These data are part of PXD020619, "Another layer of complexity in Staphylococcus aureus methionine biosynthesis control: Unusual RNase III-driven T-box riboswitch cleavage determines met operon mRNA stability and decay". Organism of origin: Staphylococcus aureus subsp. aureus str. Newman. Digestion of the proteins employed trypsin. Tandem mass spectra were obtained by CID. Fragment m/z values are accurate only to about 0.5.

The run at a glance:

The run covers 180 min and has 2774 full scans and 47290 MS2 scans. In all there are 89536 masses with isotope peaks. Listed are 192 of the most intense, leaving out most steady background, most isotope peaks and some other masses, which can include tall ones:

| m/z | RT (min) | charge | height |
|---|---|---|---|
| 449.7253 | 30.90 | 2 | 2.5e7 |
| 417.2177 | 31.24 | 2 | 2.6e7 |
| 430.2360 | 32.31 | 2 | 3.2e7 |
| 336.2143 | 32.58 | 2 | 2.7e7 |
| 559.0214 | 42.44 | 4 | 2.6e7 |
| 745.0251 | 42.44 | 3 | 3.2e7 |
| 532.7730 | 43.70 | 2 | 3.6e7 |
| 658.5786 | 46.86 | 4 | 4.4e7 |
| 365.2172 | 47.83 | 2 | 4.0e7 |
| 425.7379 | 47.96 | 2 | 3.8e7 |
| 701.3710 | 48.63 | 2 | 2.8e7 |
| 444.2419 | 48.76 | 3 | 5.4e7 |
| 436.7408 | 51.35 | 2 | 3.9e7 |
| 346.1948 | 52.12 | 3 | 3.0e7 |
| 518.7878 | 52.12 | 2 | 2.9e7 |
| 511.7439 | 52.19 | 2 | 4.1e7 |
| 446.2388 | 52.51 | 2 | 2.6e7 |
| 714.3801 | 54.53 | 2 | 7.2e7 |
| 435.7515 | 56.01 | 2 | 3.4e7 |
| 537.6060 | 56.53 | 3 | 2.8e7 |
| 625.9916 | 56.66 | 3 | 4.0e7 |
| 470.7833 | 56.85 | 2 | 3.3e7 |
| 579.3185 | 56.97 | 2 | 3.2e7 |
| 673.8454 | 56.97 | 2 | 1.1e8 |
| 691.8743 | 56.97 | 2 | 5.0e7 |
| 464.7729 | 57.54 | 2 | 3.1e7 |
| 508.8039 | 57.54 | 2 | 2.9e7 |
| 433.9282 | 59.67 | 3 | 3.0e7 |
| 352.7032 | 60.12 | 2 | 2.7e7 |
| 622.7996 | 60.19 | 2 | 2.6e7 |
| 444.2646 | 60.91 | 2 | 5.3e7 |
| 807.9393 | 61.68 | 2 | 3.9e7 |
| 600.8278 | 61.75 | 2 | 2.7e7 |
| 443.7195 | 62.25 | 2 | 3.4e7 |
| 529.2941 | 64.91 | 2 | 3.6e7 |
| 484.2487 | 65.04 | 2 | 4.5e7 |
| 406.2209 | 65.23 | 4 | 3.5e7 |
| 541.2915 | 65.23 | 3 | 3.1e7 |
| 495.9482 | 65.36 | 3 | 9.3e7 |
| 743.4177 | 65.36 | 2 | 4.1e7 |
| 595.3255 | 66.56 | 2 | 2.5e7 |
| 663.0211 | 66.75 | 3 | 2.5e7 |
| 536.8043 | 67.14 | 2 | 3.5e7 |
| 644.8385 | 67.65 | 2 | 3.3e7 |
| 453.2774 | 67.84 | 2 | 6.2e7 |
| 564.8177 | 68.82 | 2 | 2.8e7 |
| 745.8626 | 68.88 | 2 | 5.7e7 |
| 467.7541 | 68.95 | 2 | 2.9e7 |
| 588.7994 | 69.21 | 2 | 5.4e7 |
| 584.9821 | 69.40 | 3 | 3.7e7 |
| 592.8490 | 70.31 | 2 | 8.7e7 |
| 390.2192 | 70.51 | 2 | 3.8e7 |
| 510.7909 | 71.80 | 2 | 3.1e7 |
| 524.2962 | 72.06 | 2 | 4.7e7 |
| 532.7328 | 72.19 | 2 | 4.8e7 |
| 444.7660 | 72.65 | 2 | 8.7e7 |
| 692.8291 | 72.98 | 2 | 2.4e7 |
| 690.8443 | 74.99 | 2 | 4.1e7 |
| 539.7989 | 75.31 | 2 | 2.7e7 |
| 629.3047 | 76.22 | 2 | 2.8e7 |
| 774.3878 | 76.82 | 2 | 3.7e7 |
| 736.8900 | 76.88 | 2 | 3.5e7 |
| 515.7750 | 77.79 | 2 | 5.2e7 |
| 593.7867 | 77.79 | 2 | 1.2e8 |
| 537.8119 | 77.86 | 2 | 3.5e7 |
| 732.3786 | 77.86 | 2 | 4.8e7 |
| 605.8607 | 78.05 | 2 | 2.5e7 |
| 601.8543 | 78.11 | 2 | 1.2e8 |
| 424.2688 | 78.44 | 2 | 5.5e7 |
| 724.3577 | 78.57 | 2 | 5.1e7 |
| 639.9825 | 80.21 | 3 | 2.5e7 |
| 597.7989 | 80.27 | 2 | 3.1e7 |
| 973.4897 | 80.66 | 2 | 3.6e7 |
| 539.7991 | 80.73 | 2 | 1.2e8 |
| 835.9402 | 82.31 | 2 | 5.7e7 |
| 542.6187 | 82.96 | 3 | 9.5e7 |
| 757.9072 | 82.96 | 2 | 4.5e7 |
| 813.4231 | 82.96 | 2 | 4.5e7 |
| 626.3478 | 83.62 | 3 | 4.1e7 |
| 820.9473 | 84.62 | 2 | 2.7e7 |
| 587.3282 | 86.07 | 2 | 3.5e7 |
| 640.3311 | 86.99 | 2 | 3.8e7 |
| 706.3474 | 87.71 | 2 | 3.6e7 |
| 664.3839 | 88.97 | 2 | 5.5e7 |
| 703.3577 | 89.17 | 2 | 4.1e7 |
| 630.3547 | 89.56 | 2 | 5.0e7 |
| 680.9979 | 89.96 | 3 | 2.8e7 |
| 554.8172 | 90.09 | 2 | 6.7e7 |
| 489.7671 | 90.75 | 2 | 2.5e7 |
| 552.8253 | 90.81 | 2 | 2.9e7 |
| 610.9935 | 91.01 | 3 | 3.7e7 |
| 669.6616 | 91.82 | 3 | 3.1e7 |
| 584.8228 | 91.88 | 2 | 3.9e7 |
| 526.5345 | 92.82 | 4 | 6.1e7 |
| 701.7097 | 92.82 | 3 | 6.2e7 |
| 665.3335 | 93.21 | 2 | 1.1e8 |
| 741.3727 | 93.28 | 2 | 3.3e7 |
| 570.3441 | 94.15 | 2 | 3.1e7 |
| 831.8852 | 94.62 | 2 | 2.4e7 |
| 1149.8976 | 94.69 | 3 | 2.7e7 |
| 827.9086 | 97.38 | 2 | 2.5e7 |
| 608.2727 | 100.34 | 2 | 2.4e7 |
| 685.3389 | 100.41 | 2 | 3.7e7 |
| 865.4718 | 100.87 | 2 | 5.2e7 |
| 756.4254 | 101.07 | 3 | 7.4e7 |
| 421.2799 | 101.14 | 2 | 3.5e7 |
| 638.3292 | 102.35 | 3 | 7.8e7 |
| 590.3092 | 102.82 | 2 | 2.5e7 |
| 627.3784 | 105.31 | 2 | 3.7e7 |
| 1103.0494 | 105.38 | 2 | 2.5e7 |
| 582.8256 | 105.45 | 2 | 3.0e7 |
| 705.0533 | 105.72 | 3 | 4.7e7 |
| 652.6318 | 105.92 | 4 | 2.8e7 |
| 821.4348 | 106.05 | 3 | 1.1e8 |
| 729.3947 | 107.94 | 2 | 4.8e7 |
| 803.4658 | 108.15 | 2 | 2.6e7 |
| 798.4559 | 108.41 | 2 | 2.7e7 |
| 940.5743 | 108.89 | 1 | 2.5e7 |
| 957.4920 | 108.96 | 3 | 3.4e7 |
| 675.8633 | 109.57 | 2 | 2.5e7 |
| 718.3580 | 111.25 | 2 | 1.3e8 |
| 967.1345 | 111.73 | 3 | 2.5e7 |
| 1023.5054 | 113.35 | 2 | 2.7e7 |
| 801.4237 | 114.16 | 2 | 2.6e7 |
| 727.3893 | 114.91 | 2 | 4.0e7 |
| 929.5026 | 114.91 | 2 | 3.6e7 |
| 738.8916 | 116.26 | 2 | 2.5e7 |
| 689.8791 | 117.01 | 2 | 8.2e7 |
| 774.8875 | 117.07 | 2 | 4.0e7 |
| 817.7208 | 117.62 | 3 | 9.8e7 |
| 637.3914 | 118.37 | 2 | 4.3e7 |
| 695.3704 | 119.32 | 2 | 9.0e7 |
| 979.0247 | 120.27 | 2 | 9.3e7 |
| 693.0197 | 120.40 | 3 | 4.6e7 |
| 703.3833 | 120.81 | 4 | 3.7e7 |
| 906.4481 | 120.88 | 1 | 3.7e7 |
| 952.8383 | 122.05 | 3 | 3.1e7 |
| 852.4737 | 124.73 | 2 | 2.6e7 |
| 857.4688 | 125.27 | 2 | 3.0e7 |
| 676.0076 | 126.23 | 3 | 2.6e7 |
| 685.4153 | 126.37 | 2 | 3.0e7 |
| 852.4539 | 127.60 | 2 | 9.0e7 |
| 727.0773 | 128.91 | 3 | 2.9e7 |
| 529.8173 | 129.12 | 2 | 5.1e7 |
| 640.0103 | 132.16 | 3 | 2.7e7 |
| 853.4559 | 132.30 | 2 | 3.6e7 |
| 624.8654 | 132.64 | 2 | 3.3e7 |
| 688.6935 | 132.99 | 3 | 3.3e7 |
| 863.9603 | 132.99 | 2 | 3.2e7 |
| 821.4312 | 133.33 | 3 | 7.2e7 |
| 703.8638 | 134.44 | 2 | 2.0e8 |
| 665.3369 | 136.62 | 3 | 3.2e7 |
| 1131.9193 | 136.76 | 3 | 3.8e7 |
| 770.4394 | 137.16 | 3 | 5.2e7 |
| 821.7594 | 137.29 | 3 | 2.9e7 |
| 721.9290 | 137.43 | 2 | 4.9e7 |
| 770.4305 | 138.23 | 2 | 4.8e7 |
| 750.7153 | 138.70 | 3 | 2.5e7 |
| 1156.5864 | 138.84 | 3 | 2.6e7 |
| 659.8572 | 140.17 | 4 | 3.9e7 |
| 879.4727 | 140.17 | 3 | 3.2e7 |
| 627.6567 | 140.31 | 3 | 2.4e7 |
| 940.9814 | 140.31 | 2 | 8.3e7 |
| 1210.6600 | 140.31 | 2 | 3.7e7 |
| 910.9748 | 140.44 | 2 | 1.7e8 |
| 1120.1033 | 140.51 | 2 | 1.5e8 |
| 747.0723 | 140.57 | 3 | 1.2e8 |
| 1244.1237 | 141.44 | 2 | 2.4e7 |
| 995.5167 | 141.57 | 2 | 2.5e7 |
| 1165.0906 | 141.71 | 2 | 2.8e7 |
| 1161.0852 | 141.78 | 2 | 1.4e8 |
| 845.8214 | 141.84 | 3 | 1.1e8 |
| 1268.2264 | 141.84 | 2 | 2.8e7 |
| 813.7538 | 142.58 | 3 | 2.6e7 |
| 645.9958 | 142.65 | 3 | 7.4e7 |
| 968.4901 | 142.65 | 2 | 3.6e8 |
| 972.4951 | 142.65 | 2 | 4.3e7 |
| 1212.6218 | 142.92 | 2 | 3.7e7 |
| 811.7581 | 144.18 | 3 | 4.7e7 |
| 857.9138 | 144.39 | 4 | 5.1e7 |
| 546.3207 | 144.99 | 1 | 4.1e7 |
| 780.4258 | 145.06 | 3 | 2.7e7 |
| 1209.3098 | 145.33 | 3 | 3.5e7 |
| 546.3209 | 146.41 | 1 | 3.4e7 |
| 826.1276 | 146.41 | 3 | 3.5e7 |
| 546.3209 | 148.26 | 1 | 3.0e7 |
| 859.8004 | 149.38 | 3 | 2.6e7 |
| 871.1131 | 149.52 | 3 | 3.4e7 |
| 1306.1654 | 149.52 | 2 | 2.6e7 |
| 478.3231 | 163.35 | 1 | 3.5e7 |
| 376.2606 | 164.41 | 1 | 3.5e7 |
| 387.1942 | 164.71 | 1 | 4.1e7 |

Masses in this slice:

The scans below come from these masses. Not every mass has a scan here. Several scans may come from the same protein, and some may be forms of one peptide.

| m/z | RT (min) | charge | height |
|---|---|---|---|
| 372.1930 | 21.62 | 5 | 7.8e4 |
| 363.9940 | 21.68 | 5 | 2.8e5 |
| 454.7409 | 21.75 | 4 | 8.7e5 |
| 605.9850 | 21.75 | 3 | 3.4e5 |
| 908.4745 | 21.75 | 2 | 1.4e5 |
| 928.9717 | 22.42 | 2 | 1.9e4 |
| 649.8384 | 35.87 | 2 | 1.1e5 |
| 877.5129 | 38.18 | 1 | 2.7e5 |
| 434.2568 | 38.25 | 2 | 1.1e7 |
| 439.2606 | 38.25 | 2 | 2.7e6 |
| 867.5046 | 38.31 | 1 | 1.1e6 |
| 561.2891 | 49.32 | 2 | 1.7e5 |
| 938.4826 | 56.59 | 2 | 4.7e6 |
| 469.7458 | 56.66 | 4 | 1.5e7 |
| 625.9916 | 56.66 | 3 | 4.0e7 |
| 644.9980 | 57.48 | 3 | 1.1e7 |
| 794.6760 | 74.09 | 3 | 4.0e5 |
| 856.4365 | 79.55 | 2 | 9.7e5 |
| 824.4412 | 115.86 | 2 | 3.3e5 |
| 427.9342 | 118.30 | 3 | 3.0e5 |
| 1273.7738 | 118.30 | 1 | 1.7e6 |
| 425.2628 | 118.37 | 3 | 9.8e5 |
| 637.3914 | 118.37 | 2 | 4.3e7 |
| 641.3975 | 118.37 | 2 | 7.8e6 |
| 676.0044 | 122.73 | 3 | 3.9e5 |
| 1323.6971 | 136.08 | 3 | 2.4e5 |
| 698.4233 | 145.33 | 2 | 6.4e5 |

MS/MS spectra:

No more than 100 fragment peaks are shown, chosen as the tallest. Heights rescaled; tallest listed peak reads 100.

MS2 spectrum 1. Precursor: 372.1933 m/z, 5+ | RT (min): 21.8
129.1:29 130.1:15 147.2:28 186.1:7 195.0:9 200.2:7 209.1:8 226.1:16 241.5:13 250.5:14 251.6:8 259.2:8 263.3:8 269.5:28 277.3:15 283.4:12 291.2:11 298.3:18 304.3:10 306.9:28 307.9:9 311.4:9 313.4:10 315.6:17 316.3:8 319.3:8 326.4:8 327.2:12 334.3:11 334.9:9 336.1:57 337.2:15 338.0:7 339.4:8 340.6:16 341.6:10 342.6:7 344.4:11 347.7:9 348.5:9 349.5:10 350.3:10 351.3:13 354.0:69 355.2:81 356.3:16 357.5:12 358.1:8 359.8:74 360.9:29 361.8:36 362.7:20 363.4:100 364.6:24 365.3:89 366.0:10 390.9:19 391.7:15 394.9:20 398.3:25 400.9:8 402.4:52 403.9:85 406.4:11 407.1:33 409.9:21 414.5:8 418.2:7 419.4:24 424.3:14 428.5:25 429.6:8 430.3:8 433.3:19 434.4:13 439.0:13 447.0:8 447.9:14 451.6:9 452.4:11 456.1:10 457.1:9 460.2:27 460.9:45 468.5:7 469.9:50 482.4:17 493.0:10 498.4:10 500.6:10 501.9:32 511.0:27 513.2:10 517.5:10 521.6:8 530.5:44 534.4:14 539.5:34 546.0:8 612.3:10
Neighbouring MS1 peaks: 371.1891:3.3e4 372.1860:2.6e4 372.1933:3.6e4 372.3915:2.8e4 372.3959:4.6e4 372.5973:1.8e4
Sequence: SKEHANIGTIGHVDH(cam)GK
Confidence: medium
Interpreted peaks: y1 147.2, y2-H2O 186.1, y3 398.3, y7++ 403.9, b8++ 419.4, b9++ 469.9, b4 482.4, y9++ 511.0, y4 513.2, y10++ 539.5, y5 612.3

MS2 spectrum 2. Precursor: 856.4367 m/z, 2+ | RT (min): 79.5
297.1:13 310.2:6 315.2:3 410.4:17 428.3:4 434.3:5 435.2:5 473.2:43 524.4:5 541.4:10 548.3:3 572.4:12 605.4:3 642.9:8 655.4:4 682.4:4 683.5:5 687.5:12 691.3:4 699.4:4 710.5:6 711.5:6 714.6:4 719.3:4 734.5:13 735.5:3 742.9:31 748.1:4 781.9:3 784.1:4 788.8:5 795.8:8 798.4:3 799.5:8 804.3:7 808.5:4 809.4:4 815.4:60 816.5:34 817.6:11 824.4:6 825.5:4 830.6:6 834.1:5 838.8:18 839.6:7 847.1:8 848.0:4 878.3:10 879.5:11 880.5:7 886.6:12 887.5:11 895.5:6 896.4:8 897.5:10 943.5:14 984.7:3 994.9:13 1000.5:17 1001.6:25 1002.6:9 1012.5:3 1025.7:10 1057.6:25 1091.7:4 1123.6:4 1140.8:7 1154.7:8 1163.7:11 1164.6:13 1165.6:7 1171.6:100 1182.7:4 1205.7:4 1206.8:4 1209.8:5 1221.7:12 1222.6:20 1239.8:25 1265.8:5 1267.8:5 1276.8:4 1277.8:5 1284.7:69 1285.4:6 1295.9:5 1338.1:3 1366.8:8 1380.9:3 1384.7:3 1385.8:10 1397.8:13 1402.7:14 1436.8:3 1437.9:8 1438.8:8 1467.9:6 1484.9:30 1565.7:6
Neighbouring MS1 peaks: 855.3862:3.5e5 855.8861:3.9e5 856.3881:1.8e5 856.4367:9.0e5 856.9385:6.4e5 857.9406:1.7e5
Sequence: NISIINNQQDVYYK
Confidence: high
Interpreted peaks: b3-H2O 297.1, y2 310.2, b3 315.2, b4-H2O 410.4, b4 428.3, y3 473.2, b5-NH3 524.4, b5 541.4, y4 572.4, y10++ 642.9, b6 655.4, y5 687.5, y11++ 699.4, y12++ 742.9, y6-NH3 798.4, y13++ 799.5, y6 815.4, y6 isotope 816.5, b8-H2O 879.5, b8 897.5, y7 943.5, b9 1025.7, y8 1057.6, b10-NH3 1123.6, b10 1140.8, y9 1171.6, b11-H2O 1221.7, b11-NH3 1222.6, b11 1239.8, y10 1284.7, b12-H2O 1384.7, b12-NH3 1385.8, y11 1397.8, b12 1402.7, y12 1484.9

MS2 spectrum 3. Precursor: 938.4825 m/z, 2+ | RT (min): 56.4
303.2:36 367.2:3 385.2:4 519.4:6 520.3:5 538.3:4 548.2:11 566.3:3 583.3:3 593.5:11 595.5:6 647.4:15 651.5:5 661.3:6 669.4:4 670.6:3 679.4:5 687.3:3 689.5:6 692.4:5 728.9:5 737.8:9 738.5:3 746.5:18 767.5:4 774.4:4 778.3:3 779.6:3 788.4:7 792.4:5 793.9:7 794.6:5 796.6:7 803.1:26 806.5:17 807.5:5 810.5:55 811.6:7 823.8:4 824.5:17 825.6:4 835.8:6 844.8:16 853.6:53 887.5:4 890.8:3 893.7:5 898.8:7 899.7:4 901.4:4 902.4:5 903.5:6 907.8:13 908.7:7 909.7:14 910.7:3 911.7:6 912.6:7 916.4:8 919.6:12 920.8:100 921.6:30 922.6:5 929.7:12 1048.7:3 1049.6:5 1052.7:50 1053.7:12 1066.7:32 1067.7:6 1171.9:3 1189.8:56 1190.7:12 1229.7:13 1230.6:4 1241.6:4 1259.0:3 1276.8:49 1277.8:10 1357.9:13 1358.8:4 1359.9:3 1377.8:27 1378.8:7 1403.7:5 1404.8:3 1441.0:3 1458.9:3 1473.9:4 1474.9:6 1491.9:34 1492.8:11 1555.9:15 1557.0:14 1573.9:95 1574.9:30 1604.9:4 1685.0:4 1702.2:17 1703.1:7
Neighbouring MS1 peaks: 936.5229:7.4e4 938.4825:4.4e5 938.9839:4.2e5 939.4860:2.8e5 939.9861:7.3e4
Sequence: GITINTSHIEYQTDKR
Confidence: high
Interpreted peaks: y2 303.2, y4 519.4, b6-NH3 583.3, y9++ 595.5, y5 647.4, b7-H2O 669.4, y11++ 689.5, y12++ 746.5, y6-H2O 792.4, a8 796.6, y13++ 803.1, b8-H2O 806.5, y6 810.5, y6 isotope 811.6, b8 824.5, b8 isotope 825.6, y14-H2O++ 844.8, y14++ 853.6, a9 909.7, b9-H2O 919.6, prec-H2O++ 929.7, b10-H2O 1048.7, b10-NH3 1049.6, y8 1052.7, y8 isotope 1053.7, b10 1066.7, b10 isotope 1067.7, y9 1189.8, y9 isotope 1190.7, b11 1229.7, b11 isotope 1230.6, y10 1276.8, y10 isotope 1277.8, b12 1357.9, b12 isotope 1358.8, y11 1377.8, y11 isotope 1378.8, b13-H2O 1441.0, b13 1458.9, y12-H2O 1473.9, y12 1491.9, y12 isotope 1492.8, b14-H2O 1555.9, b14-H2O isotope 1557.0, b14 1573.9, b14 isotope 1574.9, y13 1604.9, b15-NH3 1685.0, b15 1702.2, b15 isotope 1703.1

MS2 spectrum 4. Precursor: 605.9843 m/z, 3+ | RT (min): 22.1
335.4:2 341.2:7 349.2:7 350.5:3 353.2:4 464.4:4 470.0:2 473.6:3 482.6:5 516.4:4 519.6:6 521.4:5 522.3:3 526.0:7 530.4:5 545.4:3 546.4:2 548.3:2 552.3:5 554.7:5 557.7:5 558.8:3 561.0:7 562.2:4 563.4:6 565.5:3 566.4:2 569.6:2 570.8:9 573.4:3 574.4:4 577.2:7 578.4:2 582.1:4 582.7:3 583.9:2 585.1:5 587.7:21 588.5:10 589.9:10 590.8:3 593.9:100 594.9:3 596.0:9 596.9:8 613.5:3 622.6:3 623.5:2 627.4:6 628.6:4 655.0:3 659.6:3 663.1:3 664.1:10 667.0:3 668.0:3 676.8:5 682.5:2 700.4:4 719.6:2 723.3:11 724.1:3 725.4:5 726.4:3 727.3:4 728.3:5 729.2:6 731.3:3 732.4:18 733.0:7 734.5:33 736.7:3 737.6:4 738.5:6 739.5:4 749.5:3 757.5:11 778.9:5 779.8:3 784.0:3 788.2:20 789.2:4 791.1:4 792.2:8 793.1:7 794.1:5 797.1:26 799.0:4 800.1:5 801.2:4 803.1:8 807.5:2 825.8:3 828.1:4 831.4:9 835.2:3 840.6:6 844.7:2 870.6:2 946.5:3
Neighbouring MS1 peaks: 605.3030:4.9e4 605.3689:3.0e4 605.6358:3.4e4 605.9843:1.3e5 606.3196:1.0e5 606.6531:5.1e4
Sequence: SK(+8)EHANIGTIGHVDHGK(+8)
Confidence: high
Interpreted peaks: y3 349.2, b3 353.2, y13++ 664.1, y6 700.4, y14-H2O++ 723.3, y14++ 732.4, b14++ 734.5, y7 757.5, y15-H2O++ or b7 788.2, y15++ 797.1, b15++ 803.1, b16++ 831.4, b9 946.5

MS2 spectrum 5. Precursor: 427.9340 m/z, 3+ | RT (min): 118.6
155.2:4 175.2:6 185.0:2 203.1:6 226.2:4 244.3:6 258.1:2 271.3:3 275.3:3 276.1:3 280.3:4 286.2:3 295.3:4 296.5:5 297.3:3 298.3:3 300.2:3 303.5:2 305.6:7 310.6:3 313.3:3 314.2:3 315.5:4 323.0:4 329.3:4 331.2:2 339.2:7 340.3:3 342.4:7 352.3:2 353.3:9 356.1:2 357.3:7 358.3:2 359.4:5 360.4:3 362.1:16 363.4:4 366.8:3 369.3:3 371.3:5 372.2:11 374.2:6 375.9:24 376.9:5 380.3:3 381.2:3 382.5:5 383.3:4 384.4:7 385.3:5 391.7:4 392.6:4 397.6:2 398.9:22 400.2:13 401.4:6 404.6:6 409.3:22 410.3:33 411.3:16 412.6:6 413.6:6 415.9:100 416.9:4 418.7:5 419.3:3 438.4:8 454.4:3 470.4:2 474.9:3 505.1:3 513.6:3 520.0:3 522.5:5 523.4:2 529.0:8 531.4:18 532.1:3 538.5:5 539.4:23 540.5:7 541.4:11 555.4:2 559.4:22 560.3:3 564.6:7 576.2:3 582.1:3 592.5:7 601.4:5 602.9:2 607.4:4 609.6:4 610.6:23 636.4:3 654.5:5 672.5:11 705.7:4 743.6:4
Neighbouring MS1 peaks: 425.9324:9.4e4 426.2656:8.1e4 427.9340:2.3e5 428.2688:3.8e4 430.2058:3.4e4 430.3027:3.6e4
Sequence: TTLTAAIATVLAK(+8)
Confidence: high
Interpreted peaks: y1 155.2, b2 203.1, y2 226.2, y7-H2O++ 353.3, b8++ 372.2, y4 438.4, b11++ 529.0, y11-H2O++ or a6 531.4, y5 539.4, b6-H2O 541.4, b6 559.4, b6 isotope 560.3, y6 610.6, b7 672.5

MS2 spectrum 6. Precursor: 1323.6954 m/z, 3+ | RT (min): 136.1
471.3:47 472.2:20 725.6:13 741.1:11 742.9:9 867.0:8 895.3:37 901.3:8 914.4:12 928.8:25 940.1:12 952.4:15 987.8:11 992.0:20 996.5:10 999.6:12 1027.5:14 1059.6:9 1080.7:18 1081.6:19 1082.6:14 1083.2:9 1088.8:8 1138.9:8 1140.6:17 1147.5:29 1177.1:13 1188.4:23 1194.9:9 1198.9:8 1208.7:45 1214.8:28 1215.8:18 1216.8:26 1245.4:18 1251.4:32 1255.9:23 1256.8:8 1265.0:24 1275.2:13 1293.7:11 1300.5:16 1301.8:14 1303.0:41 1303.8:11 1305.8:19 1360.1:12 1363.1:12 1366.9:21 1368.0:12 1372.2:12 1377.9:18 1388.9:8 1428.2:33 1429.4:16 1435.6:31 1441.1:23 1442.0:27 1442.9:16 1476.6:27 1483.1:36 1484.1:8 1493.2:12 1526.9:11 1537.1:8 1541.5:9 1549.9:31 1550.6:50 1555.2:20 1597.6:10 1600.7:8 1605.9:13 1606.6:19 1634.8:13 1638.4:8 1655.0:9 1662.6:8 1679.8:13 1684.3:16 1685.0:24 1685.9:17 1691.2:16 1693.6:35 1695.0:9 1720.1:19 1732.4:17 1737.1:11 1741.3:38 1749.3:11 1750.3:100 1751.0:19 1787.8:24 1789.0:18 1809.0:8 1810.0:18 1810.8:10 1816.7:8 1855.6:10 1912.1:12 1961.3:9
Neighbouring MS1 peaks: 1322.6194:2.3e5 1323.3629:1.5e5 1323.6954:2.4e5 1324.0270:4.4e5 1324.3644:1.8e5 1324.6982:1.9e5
Sequence: SNTEVNLLDQHDDIVDSITAPHIIIN(deam)TGATSVIPNIK
Confidence: low
Close rivals: SNTEVN(deam)LLDQHDDIVDSITAPHIIINTGATSVIPNIK (very low)
Localization is not certain.
Interpreted peaks (best match): y4 471.3, y4 isotope 472.2, y17++ 895.3, y10 999.6, y22++ 1138.9, y23++ 1188.4, b22-H2O++ 1198.9, b11 1251.4, b23++ 1265.0, y26++ 1360.1, b25++ 1377.9, y27++ 1428.2, b26++ 1435.6, y15-H2O 1537.1, y29++ or b29++ 1549.9, b30++ 1600.7, y30++ 1606.6, b31-H2O++ 1634.8, b32-H2O++ 1684.3, b15 or b32++ 1693.6, y32++ 1720.1, b33-H2O++ or b33-NH3++ 1741.3, b33++ 1750.3, y17 1789.0, b16 1809.0, b35++ 1855.6, b36++ 1912.1

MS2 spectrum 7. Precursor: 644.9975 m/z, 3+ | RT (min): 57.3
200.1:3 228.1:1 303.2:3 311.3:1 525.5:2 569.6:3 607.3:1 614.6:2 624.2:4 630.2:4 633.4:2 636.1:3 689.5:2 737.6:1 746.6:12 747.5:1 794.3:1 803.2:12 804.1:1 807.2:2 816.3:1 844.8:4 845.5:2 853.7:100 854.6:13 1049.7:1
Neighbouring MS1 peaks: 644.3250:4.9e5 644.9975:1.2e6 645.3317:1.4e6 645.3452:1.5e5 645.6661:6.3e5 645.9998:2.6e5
Sequence: (cam)-GITINTSHIEYQTDKR
Confidence: very low
Interpreted peaks: a2 200.1, b2 228.1, y2 303.2, y14+++ 569.6, y11++ 689.5, y12++ 746.6, y13++ 803.2, y14++ 853.7

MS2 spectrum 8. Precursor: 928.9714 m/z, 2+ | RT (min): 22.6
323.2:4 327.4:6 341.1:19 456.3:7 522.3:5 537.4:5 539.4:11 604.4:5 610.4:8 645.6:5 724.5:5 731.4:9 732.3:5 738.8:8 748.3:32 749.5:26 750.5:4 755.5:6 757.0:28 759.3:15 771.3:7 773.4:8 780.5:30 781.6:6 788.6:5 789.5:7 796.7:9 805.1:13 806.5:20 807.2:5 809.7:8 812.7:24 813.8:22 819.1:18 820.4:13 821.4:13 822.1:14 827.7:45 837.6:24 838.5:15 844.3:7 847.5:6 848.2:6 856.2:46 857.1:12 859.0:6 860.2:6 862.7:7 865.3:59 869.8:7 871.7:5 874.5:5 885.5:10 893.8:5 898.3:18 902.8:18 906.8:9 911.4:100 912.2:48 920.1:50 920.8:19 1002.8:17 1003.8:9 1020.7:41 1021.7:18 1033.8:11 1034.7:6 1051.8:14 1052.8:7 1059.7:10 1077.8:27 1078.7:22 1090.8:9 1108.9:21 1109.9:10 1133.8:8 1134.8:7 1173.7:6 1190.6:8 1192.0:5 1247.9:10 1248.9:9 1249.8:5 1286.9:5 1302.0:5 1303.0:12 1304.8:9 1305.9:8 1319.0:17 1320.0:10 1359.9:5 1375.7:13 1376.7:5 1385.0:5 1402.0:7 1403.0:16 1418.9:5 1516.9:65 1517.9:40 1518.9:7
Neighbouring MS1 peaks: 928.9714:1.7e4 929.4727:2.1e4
Sequence: SKEHANIGTIGH(cam)VDHGK
Confidence: medium
Close rivals: SKEH(cam)ANIGTIGHVDHGK (very low)
Localization is not certain.
Interpreted peaks (best match): y3-H2O 323.2, b3-H2O 327.4, y4 456.3, y5-H2O 537.4, y10++ 539.4, y6-H2O 731.4, y6-H2O isotope 732.3, y6 749.5, y6 isotope 750.5, y14++ 757.0, b7 780.5, b7 isotope 781.6, y7-H2O 788.6, y7-NH3 789.5, y7 806.5, y15-H2O++ 812.7, b8-NH3 820.4, y15++ 821.4, b15++ 827.7, b8 837.6, b8 isotope 838.5, b16++ 856.2, y16++ 885.5, prec-H2O++ 920.1, y9 1020.7, y9 isotope 1021.7, b10 1051.8, b10 isotope 1052.8, y10-H2O 1059.7, y10 1077.8, y10 isotope 1078.7, b11-H2O 1090.8, y11-NH3 1173.7, y12-H2O 1286.9, y12 1304.8, y12 isotope 1305.9, y13 1375.7, y13 isotope 1376.7, b13 1402.0, b14 1516.9, b14 isotope 1517.9

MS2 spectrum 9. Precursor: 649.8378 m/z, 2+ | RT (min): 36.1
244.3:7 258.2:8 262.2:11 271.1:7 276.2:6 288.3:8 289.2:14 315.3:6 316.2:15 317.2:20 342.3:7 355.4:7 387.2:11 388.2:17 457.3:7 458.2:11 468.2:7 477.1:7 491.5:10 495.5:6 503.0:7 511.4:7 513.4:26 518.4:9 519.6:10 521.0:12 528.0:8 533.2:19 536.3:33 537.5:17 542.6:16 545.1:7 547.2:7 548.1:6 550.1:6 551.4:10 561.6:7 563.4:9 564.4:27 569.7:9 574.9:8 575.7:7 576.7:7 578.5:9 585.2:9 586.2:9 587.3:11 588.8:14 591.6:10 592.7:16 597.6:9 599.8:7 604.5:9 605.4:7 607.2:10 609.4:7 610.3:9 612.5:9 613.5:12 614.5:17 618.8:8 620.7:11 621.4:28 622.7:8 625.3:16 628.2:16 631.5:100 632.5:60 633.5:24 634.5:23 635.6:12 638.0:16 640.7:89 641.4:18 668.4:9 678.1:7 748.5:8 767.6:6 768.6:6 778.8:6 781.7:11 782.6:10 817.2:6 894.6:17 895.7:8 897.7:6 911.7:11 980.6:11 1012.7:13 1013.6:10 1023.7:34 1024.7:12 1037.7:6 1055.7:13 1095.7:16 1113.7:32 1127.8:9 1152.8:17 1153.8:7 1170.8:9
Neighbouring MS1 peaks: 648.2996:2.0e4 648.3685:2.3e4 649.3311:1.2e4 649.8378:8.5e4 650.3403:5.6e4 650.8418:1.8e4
Sequence: GKTTYQFASAPK
Confidence: high
Interpreted peaks: y2 244.3, y3 315.3, b4 388.2, b5 551.4, y11++ 621.4, prec-H2O++ 640.7, y7 748.5, b8 897.7, y8 911.7, y9 1012.7, y9 isotope 1013.6, b10-H2O 1037.7, b10 1055.7, y10 1113.7, b11 1152.8, b11 isotope 1153.8

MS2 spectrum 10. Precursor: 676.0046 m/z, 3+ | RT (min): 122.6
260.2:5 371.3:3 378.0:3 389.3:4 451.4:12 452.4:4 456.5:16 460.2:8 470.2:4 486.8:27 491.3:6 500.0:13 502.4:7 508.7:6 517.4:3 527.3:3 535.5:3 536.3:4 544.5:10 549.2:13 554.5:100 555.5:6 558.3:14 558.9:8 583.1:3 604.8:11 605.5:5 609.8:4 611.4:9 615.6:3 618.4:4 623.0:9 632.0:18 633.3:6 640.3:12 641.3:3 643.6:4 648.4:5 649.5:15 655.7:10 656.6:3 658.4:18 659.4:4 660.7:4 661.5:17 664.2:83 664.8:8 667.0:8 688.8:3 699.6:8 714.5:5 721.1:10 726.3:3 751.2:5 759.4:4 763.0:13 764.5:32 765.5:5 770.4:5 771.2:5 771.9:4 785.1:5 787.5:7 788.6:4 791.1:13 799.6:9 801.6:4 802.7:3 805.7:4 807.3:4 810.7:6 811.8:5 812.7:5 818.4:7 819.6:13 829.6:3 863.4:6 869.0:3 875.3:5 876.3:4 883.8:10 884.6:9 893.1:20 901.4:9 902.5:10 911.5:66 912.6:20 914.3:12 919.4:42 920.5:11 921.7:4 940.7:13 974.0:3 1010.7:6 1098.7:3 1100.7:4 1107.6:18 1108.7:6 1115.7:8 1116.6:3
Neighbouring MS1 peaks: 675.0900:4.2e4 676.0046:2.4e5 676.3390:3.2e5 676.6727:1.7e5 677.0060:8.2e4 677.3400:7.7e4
Sequence: QYHPYETPVFDFIEIK
Confidence: high
Interpreted peaks: y2 260.2, y3-H2O 371.3, y3 389.3, y7++ 456.5, b7++ 460.2, b8-H2O++ 500.0, y4 502.4, b8++ 508.7, y9++ 554.5, b9++ 558.3, y10++ 604.8, b10-H2O++ 623.0, b10++ 632.0, y5 649.5, b12++ 763.0, y6 764.5, y6 isotope 765.5, y13++ 799.6, b6 818.4, b13++ 819.6, b7-H2O 901.4, b7-NH3 902.5, y7 911.5, y7 isotope 912.6, b7 919.4, b7 isotope 920.5, b15++ or y15-H2O++ 940.7, y9 1107.6, y9 isotope 1108.7, b9 1115.7, b9 isotope 1116.6

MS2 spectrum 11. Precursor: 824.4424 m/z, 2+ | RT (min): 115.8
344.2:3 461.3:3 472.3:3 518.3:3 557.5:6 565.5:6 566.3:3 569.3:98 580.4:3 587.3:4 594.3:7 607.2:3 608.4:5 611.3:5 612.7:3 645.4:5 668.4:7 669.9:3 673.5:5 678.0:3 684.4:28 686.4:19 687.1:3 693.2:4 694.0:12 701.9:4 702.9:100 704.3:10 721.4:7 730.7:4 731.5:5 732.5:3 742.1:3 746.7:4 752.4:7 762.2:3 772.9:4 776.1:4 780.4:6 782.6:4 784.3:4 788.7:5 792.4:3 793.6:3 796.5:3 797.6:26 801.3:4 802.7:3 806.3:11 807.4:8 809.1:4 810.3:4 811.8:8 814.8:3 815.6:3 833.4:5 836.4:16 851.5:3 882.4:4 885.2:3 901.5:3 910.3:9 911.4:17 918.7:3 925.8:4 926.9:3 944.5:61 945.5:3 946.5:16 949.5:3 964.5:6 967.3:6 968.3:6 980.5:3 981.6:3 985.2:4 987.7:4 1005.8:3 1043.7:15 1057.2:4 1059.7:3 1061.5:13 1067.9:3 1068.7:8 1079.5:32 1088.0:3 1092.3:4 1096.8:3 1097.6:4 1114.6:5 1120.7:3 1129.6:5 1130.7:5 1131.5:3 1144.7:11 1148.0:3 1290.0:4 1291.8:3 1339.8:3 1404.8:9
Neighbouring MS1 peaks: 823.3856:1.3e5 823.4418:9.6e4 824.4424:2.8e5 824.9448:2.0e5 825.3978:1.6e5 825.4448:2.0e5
Sequence: GSVPYTVFIDPPLSR
Confidence: high
Interpreted peaks: y4 472.3, y5 569.3, b6-H2O 587.3, y6 684.4, b7-H2O 686.4, y12-H2O++ 694.0, y12++ 702.9, b7 704.3, y7-NH3 780.4, y7 797.6, b8-H2O 833.4, b8 851.5, y8 944.5, y8 isotope 945.5, b9-H2O 946.5, b9 964.5, y9 1043.7, b10-H2O 1061.5, b10 1079.5, y10 1144.7, y12 1404.8

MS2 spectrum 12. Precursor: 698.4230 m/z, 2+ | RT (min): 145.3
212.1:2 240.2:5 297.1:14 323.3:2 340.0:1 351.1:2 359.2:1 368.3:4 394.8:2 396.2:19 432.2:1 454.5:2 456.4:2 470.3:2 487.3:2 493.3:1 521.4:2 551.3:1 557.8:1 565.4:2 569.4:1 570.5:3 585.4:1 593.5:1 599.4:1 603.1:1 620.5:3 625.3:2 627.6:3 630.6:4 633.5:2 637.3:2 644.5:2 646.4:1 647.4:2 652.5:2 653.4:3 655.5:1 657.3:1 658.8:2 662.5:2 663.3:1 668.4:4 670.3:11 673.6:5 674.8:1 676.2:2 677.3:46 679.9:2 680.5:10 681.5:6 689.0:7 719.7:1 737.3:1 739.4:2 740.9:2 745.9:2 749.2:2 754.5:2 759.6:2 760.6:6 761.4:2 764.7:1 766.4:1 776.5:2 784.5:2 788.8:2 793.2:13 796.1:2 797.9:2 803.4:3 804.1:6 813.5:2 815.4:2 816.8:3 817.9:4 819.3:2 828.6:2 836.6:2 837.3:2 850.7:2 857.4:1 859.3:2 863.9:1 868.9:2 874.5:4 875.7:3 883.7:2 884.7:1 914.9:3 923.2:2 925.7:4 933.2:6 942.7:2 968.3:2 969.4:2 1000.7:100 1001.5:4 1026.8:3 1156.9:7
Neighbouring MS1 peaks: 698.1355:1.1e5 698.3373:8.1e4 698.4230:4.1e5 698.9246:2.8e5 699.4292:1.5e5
Sequence: (+26)-NVGVPALVVFLNK
Confidence: fairly high
Interpreted peaks: a2 212.1, b2 240.2, b3 297.1, a4 368.3, b4 396.2, y5 620.5, b7 677.3, y9 1000.7, y9 isotope 1001.5

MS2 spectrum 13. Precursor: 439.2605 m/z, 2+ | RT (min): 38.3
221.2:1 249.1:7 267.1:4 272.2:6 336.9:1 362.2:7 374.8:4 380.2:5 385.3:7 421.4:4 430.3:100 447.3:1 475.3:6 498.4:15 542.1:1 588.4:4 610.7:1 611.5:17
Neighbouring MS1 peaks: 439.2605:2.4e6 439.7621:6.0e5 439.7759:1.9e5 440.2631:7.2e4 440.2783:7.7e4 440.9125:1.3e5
Sequence: EHILLSR(+10)
Confidence: high
Interpreted peaks: b2-H2O 249.1, b2 267.1, y2 272.2, b3-H2O 362.2, y6++ 374.8, b3 380.2, y3 385.3, prec-H2O++ 430.3, b4-H2O 475.3, y4 498.4, b5-H2O 588.4, y5 611.5

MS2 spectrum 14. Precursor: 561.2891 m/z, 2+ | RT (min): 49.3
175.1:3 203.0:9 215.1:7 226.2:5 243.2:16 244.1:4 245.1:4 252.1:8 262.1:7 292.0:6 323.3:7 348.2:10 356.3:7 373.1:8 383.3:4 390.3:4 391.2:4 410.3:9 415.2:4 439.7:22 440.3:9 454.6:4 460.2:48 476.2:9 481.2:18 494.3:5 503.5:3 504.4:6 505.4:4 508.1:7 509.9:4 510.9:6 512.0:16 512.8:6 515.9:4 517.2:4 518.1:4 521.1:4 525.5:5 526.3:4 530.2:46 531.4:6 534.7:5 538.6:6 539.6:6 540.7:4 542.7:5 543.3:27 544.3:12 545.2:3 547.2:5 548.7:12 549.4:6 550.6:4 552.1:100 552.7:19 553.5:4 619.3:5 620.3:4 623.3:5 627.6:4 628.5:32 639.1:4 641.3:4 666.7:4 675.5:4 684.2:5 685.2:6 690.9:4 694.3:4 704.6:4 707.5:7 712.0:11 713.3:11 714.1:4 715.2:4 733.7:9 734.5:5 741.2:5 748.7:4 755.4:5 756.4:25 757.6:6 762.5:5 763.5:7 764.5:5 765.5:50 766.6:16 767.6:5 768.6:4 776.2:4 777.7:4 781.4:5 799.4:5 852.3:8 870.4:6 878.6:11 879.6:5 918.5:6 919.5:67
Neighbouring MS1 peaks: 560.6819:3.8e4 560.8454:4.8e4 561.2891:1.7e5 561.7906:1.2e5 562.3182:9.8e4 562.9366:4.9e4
Sequence: TTYQFASAPK(+8)
Confidence: high
Interpreted peaks: a2 175.1, b2 203.0, y2 252.1, y3 323.3, b3-H2O 348.2, y4 410.3, y8++ 460.2, b4-H2O 476.2, y5 481.2, b4 494.3, prec-H2O++ 552.1, b5-H2O 623.3, y6 628.5, b5 641.3, b6-H2O 694.3, y7 756.4, y7 isotope 757.6, b7-H2O 781.4, b7 799.4, b8 870.4, y8 919.5

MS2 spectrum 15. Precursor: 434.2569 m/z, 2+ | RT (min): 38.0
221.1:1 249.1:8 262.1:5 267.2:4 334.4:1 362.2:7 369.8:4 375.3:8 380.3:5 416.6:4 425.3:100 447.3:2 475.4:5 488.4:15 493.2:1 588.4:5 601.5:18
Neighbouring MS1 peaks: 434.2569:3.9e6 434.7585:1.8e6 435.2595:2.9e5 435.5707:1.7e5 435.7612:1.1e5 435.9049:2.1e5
Compared with scan 13, this peptide measures about 10.01 Da lighter. The peaks in common include that scan's b2 and b3. Shifted by that mass, divided by the ion's charge: scan 13's y2 to 262.1, y3 to 375.3, y4 to 488.4, y5 to 601.5, y6++ to 369.8.
Sequence: EHILLSR
Confidence: high
Interpreted peaks: b2-H2O 249.1, y2 262.1, b2 267.2, b3-H2O 362.2, y6++ 369.8, y3 375.3, b3 380.3, prec-H2O++ 425.3, b4-H2O 475.4, y4 488.4, b4 493.2, b5-H2O 588.4, y5 601.5

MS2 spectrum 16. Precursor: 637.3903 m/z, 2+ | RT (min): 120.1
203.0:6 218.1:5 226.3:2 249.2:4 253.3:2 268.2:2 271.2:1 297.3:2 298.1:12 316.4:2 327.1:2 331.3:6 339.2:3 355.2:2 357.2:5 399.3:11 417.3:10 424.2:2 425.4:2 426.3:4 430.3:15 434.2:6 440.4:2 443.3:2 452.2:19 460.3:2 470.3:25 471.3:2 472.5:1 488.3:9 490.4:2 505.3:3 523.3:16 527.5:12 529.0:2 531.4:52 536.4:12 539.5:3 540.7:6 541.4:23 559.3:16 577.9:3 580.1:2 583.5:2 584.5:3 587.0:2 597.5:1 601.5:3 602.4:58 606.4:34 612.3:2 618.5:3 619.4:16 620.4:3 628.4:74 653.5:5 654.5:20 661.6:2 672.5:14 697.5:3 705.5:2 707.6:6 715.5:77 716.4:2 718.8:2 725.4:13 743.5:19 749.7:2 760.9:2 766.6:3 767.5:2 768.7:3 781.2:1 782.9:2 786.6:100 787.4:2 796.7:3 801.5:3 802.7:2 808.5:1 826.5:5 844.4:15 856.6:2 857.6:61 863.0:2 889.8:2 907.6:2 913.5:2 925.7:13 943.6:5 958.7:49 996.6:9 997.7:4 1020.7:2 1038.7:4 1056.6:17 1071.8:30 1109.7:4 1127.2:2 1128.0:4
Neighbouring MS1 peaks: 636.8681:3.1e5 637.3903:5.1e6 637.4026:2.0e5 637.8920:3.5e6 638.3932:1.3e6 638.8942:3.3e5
Compared with scan 5, the neutral mass is about 8.01 Da lighter. Shared peaks include scan 5's b2, b6 and b7. Moved by the same mass: that scan's y2 to 218.1, y4 to 430.3, y5 to 531.4, y6 to 602.4.
Sequence: TTLTAAIATVLAK
Confidence: high
Interpreted peaks: b2 203.0, y2 218.1, b3-H2O 298.1, b3 316.4, y3 331.3, b4-H2O 399.3, b4 417.3, y4 430.3, b5-H2O 470.3, b5-H2O isotope 471.3, b5 488.3, y11-H2O++ 527.5, y5 531.4, y11++ 536.4, b6-H2O 541.4, b6 559.3, y6-H2O 584.5, y6 602.4, prec-H2O++ 628.4, b7-H2O 654.5, b7 672.5, y7-H2O 697.5, y7 715.5, y7 isotope 716.4, b8-H2O 725.4, b8 743.5, y8 786.6, y8 isotope 787.4, b9-H2O 826.5, b9 844.4, y9 857.6, b10-H2O 925.7, b10 943.6, y10 958.7, b11-H2O 1038.7, b11 1056.6, y11 1071.8, b12-H2O 1109.7

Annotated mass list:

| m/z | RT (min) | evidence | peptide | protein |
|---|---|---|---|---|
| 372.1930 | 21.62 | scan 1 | SKEHANIGTIGHVDH(cam)GK (uncertain) | tuf, if the peptide is right |
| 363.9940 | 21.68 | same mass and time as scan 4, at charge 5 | SK(+8)EHANIGTIGHVDHGK(+8) | tuf |
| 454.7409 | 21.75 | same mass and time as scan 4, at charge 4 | SK(+8)EHANIGTIGHVDHGK(+8) | tuf |
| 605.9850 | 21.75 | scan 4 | SK(+8)EHANIGTIGHVDHGK(+8) | tuf |
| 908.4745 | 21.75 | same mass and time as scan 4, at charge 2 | SK(+8)EHANIGTIGHVDHGK(+8) | tuf |
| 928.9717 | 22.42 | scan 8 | SKEHANIGTIGH(cam)VDHGK (site uncertain) | tuf |
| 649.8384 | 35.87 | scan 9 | GKTTYQFASAPK | Uncharacterized protein (A0A0H3KET4) |
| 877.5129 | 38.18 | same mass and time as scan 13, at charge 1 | EHILLSR(+10) | tuf |
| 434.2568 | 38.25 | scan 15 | EHILLSR | tuf |
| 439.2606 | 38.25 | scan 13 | EHILLSR(+10) | tuf |
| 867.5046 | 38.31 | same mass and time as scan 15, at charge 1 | EHILLSR | tuf |
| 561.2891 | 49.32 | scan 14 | TTYQFASAPK(+8) | Uncharacterized protein (A0A0H3KET4) |
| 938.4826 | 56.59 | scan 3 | GITINTSHIEYQTDKR | tuf |
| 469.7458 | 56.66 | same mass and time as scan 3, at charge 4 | GITINTSHIEYQTDKR | tuf |
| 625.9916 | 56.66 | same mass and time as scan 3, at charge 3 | GITINTSHIEYQTDKR | tuf |
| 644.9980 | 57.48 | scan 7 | (cam)-GITINTSHIEYQTDKR (only a guess) | tuf, if the peptide is right |
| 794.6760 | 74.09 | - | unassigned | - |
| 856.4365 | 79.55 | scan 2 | NISIINNQQDVYYK | GTP cyclohydrolase 1 type 2 homolog (A0A0H3K8D9) |
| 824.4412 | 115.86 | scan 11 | GSVPYTVFIDPPLSR | Pyridine nucleotide-disulfide oxidoreductase (A0A0H3KB76) |
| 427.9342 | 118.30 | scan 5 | TTLTAAIATVLAK(+8) | tuf |
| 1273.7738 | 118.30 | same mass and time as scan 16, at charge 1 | TTLTAAIATVLAK | tuf |
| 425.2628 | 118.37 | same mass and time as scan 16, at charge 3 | TTLTAAIATVLAK | tuf |
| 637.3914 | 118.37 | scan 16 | TTLTAAIATVLAK | tuf |
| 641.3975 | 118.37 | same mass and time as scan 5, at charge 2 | TTLTAAIATVLAK(+8) | tuf |
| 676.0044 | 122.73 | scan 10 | QYHPYETPVFDFIEIK | GTP cyclohydrolase 1 type 2 homolog (A0A0H3K8D9) |
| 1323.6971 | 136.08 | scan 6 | SNTEVNLLDQHDDIVDSITAPHIIIN(deam)TGATSVIPNIK (uncertain) | Pyridine nucleotide-disulfide oxidoreductase (A0A0H3KB76), if the peptide is right |
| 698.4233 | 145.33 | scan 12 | (+26)-NVGVPALVVFLNK | tuf |

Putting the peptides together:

- Scans 2 and 10: 2 peptides of GTP cyclohydrolase 1 type 2 homolog (NWMN_1462, A0A0H3K8D9). These scans cover residues 120-133 and 216-231 of its 366 residues.
- Scans 3, 4, 5, 8, 12, 13, 15 and 16: 5 peptides of Elongation factor Tu (tuf, A6QEK0). These scans cover residues 9-38, 60-75 and 118-137 of its 394 residues. Scans 1 and 7 may belong here too.
- Scans 9 and 14: 2 peptides of Uncharacterized protein (NWMN_0585, A0A0H3KET4). These scans cover residues 144-155 of its 168 residues.